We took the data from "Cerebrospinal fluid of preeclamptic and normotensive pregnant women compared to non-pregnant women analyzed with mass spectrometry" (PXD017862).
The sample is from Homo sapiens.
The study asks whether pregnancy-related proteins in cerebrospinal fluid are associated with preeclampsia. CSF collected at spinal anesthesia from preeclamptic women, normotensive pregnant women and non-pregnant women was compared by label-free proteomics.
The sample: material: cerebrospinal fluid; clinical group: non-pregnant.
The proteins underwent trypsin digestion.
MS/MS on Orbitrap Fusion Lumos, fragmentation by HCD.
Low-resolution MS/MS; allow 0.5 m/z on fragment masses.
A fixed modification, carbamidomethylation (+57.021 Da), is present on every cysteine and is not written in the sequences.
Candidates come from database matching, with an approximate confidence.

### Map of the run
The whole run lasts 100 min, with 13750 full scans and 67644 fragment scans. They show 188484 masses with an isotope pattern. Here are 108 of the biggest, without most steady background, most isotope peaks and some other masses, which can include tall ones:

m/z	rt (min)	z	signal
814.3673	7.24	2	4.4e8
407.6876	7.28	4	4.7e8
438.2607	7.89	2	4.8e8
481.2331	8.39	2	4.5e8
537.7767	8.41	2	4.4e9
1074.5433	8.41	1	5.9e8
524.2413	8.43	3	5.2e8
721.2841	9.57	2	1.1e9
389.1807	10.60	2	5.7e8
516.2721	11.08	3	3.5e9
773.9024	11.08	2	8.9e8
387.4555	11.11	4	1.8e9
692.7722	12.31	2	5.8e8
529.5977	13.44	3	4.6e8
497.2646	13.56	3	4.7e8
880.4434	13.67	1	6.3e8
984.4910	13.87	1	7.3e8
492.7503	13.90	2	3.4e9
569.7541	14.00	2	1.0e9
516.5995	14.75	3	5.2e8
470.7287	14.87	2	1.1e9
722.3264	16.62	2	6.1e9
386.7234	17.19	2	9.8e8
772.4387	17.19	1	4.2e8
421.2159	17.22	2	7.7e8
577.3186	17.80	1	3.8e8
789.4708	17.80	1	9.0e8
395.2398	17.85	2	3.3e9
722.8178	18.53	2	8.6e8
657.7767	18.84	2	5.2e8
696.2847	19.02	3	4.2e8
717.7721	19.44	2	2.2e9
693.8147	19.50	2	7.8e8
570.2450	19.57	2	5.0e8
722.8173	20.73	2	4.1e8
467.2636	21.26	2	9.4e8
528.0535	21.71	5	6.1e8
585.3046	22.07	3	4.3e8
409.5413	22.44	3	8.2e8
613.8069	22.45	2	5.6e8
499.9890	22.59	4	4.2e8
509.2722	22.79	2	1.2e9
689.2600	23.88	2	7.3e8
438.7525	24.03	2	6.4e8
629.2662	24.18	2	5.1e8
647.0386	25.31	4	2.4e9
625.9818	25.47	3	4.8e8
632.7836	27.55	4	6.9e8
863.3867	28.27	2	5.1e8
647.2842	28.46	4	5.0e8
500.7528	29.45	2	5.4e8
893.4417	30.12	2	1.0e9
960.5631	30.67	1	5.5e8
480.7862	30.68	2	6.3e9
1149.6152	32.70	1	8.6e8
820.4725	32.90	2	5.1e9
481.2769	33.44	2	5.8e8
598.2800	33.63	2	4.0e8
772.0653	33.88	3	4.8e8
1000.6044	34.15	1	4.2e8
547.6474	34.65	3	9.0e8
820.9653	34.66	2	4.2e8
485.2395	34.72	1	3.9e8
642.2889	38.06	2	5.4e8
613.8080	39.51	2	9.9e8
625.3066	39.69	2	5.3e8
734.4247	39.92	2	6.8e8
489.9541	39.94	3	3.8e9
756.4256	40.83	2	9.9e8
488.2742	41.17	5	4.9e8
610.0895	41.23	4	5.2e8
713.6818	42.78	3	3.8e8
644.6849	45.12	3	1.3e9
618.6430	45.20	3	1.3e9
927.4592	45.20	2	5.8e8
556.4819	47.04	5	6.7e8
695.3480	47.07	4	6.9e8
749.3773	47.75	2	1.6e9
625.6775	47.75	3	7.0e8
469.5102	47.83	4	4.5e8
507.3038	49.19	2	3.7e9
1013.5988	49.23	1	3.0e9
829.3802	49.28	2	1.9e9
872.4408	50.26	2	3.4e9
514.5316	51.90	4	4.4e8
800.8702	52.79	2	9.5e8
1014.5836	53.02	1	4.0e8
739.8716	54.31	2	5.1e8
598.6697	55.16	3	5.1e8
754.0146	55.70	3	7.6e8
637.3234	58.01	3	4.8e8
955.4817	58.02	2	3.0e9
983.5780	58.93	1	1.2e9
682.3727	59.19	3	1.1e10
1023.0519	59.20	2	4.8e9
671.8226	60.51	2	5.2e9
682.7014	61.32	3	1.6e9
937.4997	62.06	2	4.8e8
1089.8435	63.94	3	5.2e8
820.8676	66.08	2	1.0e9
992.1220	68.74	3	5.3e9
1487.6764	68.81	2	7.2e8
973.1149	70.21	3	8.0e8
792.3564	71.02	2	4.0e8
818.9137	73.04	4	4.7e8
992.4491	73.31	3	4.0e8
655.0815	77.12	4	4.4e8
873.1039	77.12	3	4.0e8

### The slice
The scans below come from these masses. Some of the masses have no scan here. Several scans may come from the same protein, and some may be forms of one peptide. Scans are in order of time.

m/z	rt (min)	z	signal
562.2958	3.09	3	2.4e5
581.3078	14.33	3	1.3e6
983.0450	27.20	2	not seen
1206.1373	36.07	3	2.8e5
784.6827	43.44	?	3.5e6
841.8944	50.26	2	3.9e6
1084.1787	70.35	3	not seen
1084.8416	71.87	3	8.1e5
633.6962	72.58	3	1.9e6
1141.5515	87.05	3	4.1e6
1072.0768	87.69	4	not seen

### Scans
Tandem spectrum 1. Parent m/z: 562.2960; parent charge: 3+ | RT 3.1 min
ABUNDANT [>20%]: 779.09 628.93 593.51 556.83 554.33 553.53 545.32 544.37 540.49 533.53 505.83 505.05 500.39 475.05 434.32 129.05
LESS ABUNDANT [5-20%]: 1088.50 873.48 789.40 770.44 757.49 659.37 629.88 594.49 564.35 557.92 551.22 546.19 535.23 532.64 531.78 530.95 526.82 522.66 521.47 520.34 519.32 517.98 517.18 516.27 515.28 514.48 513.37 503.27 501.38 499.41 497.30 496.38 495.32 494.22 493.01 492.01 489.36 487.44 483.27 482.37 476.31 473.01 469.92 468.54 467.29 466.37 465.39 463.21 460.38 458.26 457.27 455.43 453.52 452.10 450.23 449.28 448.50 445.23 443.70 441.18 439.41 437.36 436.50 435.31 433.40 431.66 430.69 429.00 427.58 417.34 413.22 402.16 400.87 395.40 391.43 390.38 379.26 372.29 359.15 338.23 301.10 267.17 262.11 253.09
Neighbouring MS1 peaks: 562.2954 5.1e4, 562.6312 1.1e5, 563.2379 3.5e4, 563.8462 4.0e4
Proposed peptide: LEQQ[Deamidated]EKGKGHTFPGK
Conf.: very low
Runners-up: LEQ[Deamidated]QEKGKGHTFPGK (very low); LEQQEKGKGHTFPGK selected as M+1 (very low)
Marked peaks under the best match: 372.29 (y7²⁺), 448.50 (y4), 500.39 (b4 or b9²⁺), 593.51 (y11²⁺), 757.49 (b6)

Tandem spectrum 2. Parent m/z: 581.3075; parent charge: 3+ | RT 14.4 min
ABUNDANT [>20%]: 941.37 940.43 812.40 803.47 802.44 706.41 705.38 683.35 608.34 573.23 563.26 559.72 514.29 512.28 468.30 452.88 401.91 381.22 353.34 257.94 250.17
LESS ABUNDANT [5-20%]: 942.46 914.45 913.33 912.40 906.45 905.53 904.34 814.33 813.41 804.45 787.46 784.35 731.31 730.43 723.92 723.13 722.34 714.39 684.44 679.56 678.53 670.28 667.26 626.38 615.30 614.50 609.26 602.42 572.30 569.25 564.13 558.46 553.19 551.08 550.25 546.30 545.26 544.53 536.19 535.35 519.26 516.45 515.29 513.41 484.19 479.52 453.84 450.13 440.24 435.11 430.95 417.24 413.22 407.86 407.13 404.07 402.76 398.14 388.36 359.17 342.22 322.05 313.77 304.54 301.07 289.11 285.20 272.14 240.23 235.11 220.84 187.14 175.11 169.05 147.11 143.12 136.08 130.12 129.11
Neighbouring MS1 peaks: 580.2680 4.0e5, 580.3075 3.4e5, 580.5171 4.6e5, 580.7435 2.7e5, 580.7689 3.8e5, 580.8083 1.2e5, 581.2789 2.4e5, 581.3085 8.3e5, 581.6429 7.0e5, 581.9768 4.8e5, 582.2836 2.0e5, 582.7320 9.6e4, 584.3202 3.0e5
Proposed peptide: RGGAAVGGGEQPPPAPAPR
Conf.: very high
Runners-up: none
Marked peaks: 129.11 (a1), 136.08 (b3²⁺), 175.11 (y1), 272.14 (y2), 285.20 (b7²⁺), 313.77 (b8²⁺), 342.22 (b4 or b9²⁺), 353.34 (y7²⁺), 401.91 (y8²⁺), 413.22 (b5), 440.24 (y4), 512.28 (b6), 513.41 (b6 isotope), 519.26 (b12²⁺), 569.25 (b7), 608.34 (y6), 626.38 (b8), 683.35 (b9), 684.44 (b9 isotope), 705.38 (y7), 706.41 (y7 isotope), 802.44 (y8), 803.47 (y8 isotope), 812.40 (b10), 813.41 (b10 isotope), 940.43 (b11), 941.37 (b11 isotope)

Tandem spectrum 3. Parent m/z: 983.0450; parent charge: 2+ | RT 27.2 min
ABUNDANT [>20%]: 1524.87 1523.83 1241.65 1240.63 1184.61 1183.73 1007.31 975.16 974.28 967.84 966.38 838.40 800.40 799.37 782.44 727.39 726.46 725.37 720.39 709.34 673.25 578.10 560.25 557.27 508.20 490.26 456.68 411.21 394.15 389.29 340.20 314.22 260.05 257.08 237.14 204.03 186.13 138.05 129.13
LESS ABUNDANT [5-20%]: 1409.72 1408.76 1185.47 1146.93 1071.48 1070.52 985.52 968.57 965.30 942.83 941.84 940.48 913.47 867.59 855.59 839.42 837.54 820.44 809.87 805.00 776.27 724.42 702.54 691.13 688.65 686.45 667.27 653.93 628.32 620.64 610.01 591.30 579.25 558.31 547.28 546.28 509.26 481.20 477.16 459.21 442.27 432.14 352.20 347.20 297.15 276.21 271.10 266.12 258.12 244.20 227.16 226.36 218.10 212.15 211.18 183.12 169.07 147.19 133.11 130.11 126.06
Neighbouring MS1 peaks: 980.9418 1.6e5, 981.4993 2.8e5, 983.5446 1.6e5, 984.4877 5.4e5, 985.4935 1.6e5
Proposed peptide: ANAGKPKDPTFIPAPIQ[Deamidated]AK
Conf.: very high
Runners-up: none
Marked peaks: 129.13 (y1-H2O), 147.19 (y1), 169.07 (b2-NH3), 186.13 (b2), 218.10 (y2), 257.08 (b3), 297.15 (b4-NH3), 314.22 (b4), 347.20 (y3), 442.27 (b5 or y4-H2O), 557.27 (y5), 558.31 (y5 isotope), 628.32 (y6), 667.27 (b7), 725.37 (y7), 726.46 (y7 isotope), 782.44 (b8), 820.44 (y8-H2O), 838.40 (y8), 839.42 (y8 isotope), 974.28 (precursor-H2O²⁺), 985.52 (y9), 1183.73 (y11), 1184.61 (y11 isotope), 1240.63 (b12), 1241.65 (b12 isotope), 1408.76 (b14), 1409.72 (y13-NH3), 1523.83 (y14), 1524.87 (y14 isotope)

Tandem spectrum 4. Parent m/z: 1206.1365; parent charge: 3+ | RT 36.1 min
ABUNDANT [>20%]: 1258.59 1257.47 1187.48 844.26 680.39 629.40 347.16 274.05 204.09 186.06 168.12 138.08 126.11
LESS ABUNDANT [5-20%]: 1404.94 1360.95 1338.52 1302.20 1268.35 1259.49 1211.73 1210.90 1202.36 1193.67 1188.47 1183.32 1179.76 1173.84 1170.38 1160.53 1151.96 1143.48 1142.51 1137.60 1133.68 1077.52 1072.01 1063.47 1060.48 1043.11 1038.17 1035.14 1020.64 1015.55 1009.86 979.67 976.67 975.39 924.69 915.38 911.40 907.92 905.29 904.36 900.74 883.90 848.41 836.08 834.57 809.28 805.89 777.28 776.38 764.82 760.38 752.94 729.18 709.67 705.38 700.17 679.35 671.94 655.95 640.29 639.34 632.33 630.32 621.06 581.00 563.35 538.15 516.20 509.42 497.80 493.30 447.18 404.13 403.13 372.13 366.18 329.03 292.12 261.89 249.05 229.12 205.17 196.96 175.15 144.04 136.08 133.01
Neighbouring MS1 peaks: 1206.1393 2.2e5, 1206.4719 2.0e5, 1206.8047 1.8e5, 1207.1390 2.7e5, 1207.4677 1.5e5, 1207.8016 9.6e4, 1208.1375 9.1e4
Proposed peptide: LDDGDYLCEDGCQNNCPACTPGQAQHYEGDR selected as M+1
Conf.: moderate
Runners-up: none
Marked peaks: 136.08 (immonium Y), 175.15 (y1), 229.12 (b2), 347.16 (y3), 516.20 (b5), 629.40 (y11²⁺), 639.34 (y5), 679.35 (b6), 776.38 (y6), 904.36 (y7), 975.39 (y8), 1038.17 (y18²⁺), 1142.51 (y10-H2O), 1160.53 (y10), 1179.76 (b20²⁺), 1257.47 (y11), 1258.59 (y11 isotope)

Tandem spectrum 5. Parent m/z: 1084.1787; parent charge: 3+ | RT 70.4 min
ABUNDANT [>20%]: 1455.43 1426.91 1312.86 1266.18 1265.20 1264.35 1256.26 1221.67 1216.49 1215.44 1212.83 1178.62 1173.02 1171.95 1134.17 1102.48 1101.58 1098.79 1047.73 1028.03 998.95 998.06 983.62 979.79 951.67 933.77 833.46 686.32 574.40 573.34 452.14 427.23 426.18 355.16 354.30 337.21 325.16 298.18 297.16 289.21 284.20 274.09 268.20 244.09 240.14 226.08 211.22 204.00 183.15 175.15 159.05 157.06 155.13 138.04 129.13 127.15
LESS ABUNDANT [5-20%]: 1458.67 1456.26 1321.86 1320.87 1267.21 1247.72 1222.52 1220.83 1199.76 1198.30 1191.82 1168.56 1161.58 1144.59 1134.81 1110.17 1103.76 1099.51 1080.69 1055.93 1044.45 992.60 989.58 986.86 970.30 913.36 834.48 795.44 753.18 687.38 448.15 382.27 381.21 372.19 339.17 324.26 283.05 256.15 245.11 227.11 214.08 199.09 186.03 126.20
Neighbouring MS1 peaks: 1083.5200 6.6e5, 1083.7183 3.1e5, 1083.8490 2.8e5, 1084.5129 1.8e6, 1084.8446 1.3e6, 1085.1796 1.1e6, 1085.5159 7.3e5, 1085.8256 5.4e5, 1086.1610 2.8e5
Proposed peptide: GVSVGPILSSSASDIFCDNENGPNFLFHNR
Conf.: very high
Runners-up: none
Marked peaks: 129.13 (a2), 157.06 (b2), 175.15 (y1), 244.09 (b3), 289.21 (y2), 325.16 (b4-H2O), 382.27 (b5-H2O), 426.18 (y3), 573.34 (y4), 574.40 (y4 isotope), 686.32 (y5), 687.38 (y5 isotope), 833.46 (y6), 1044.45 (y8), 1098.79 (y18²⁺), 1101.58 (y9), 1102.48 (y9 isotope), 1134.17 (y19²⁺), 1458.67 (y12)

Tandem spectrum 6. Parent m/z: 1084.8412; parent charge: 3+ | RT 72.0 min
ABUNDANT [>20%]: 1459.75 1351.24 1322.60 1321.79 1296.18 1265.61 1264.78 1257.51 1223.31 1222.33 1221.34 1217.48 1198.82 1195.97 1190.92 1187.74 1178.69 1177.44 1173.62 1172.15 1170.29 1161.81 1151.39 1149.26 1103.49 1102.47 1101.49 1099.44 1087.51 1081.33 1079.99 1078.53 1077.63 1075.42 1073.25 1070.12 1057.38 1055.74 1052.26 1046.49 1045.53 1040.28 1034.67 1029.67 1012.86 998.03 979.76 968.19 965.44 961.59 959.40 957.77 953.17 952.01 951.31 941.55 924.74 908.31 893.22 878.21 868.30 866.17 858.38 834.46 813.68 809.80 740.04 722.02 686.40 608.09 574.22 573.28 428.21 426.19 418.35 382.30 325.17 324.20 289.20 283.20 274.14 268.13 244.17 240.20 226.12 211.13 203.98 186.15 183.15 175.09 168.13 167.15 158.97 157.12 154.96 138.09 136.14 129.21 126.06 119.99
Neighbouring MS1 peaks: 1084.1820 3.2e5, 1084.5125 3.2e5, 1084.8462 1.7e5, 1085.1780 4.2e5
Proposed peptide: GVSVGPILSSSASDIFCDNEN[Deamidated]GPN[Deamidated]FLFHNR
Conf.: very low
Runners-up: GVSVGPILSSSASDIFCDNEN[Deamidated]GPNFLFHNR selected as M+1 (very low); GVSVGPILSSSASDIFCDNENGPN[Deamidated]FLFHNR selected as M+1 (very low)
The extra dalton could be deamidation or an isotope peak.
Marked peaks under the best match: 119.99 (immonium F), 129.21 (a2), 157.12 (b2), 175.09 (y1), 226.12 (b3-H2O), 244.17 (b3), 289.20 (y2), 325.17 (b4-H2O), 426.19 (y3), 573.28 (y4), 574.22 (y4 isotope), 686.40 (y5), 868.30 (y14²⁺), 952.01 (y25³⁺), 1045.53 (y8), 1055.74 (b12 or y17²⁺), 1099.44 (y18²⁺), 1217.48 (y10), 1257.51 (b14), 1265.61 (y22²⁺)

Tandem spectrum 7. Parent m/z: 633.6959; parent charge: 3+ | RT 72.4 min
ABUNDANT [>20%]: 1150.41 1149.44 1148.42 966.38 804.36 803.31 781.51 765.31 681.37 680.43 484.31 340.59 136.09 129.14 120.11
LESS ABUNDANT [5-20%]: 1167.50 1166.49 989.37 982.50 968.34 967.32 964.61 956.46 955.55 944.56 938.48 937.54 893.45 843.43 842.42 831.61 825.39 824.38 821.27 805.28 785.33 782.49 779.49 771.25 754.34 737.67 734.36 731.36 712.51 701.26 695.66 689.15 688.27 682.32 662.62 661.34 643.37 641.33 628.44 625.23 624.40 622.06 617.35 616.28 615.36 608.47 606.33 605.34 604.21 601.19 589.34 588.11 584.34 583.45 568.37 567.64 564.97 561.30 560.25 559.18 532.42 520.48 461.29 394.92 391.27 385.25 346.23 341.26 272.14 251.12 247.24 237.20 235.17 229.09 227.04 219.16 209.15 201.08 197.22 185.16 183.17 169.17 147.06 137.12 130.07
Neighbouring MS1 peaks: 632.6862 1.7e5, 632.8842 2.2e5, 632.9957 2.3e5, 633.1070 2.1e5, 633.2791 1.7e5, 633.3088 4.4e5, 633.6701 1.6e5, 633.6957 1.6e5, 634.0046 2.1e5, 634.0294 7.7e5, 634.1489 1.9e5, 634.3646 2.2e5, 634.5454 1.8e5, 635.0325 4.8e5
Proposed peptide: QPFVQ[Deamidated]GLALYTPVVLPR
Conf.: moderate
Runners-up: Q[Deamidated]PFVQGLALYTPVVLPR (very low)
The site of the modification is ambiguous.
Marked peaks under the best match: 120.11 (immonium F), 136.09 (immonium Y), 209.15 (b2-NH3), 272.14 (y2), 385.25 (y3), 391.27 (y7²⁺), 484.31 (y4), 564.97 (y10²⁺), 583.45 (y5), 641.33 (b6-NH3), 680.43 (y6), 681.37 (y6 isotope), 754.34 (b7-NH3), 781.51 (y7), 782.49 (y7 isotope), 824.38 (b8-H2O), 842.42 (b8), 843.43 (b8 isotope), 937.54 (b9-H2O), 944.56 (y8), 955.55 (b9), 956.46 (b9 isotope)

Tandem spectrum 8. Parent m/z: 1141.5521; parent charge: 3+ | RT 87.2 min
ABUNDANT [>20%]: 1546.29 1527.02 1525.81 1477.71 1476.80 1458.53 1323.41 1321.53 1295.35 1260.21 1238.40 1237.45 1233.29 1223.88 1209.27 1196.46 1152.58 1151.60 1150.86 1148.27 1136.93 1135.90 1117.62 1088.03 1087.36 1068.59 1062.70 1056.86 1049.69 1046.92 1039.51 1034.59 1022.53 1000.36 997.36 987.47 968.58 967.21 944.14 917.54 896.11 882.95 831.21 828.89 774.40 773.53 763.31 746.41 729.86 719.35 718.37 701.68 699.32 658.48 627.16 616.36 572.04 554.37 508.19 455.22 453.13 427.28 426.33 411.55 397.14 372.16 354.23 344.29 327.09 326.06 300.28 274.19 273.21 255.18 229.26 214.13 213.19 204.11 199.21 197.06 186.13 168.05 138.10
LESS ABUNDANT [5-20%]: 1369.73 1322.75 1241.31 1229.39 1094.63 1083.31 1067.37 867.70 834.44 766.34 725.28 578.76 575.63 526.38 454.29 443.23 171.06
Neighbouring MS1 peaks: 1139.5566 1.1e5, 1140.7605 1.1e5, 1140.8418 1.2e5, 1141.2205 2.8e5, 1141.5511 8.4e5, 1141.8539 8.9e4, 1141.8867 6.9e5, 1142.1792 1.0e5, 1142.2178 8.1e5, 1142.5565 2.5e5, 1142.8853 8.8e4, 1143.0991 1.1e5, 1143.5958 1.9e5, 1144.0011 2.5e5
Proposed peptide: GTGGVVTDFDGDGMLDLILSHGESMAQPLSVFR selected as M+1
Conf.: very low
Runners-up: none
Marked peaks: 273.21 (b4), 372.16 (b5), 443.23 (a6), 508.19 (y4), 718.37 (y6), 729.86 (y13²⁺), 773.53 (y14²⁺), 834.44 (b9), 917.54 (y8), 1000.36 (y18²⁺), 1056.86 (y19²⁺), 1117.62 (y10-H2O), 1150.86 (y21²⁺), 1237.45 (y23²⁺), 1321.53 (y12), 1458.53 (y13), 1525.81 (y28²⁺)

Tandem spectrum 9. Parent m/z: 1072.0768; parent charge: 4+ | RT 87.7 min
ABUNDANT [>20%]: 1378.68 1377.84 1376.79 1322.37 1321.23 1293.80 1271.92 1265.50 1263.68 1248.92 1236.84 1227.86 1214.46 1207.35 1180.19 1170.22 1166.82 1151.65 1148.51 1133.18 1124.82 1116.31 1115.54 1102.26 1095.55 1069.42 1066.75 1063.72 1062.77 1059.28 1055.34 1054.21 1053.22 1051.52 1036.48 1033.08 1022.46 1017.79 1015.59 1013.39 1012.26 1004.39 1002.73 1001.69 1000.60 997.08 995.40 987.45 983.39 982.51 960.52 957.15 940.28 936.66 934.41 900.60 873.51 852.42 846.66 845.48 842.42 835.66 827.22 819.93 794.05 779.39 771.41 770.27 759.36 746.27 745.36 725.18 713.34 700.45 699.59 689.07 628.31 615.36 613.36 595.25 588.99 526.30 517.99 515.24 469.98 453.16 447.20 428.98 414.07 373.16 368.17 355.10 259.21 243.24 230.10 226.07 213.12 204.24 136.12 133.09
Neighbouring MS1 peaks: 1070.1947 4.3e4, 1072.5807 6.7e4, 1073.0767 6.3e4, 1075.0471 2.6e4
Proposed peptide: TIHLTM[Oxidation]PQLVLQGSYDLQ[Deamidated]DLLAQAELPAILHTELNLQK
Conf.: very low
Runners-up: TIHLTM[Oxidation]PQLVLQGSYDLQDLLAQAELPAILHTELNLQK selected as M+1 (very low); TIHLTM[Oxidation]PQLVLQ[Deamidated]GSYDLQDLLAQAELPAILHTELNLQK (very low); TIHLTM[Oxidation]PQLVLQGSYDLQDLLAQ[Deamidated]AELPAILHTELNLQK (very low)
Marked peaks under the best match: 136.12 (immonium Y), 447.20 (b4-H2O), 469.98 (b8²⁺), 526.30 (b9²⁺), 615.36 (y5), 689.07 (y12²⁺), 713.34 (b6), 725.18 (b13²⁺), 845.48 (y7), 982.51 (y8), 1001.69 (y18²⁺), 1051.52 (b9), 1095.55 (y9), 1115.54 (y20²⁺), 1180.19 (y21²⁺), 1236.84 (y22²⁺), 1263.68 (b11), 1376.79 (y12), 1377.84 (y12 isotope)

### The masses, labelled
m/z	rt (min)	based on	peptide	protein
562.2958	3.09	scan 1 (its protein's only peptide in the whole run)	LEQQ[Deamidated]EKGKGHTFPGK (only a guess)	XYLT1, if the peptide is right (rests on one peptide)
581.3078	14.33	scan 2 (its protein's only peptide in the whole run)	RGGAAVGGGEQPPPAPAPR	XYLT1 (rests on one peptide)
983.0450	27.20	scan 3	ANAGKPKDPTFIPAPIQ[Deamidated]AK	AGT
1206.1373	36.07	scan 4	LDDGDYLCEDGCQNNCPACTPGQAQHYEGDR selected as M+1 (uncertain)	FCGBP, if the peptide is right
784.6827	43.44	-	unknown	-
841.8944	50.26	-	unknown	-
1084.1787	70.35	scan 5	GVSVGPILSSSASDIFCDNENGPNFLFHNR	CRTAC1
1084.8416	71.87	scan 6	GVSVGPILSSSASDIFCDNEN[Deamidated]GPN[Deamidated]FLFHNR (only a guess)	CRTAC1, if the peptide is right
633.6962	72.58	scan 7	QPFVQ[Deamidated]GLALYTPVVLPR (site uncertain)	AGT
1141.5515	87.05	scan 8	GTGGVVTDFDGDGMLDLILSHGESMAQPLSVFR selected as M+1 (only a guess)	CRTAC1, if the peptide is right
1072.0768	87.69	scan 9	TIHLTM[Oxidation]PQLVLQGSYDLQ[Deamidated]DLLAQAELPAILHTELNLQK (modification uncertain)	AGT

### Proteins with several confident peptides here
- Scans 3, 7 and 9: 3 peptides of Angiotensinogen (AGT, P01019). These scans cover residues 48-66, 212-228 and 367-404 of its 476 residues.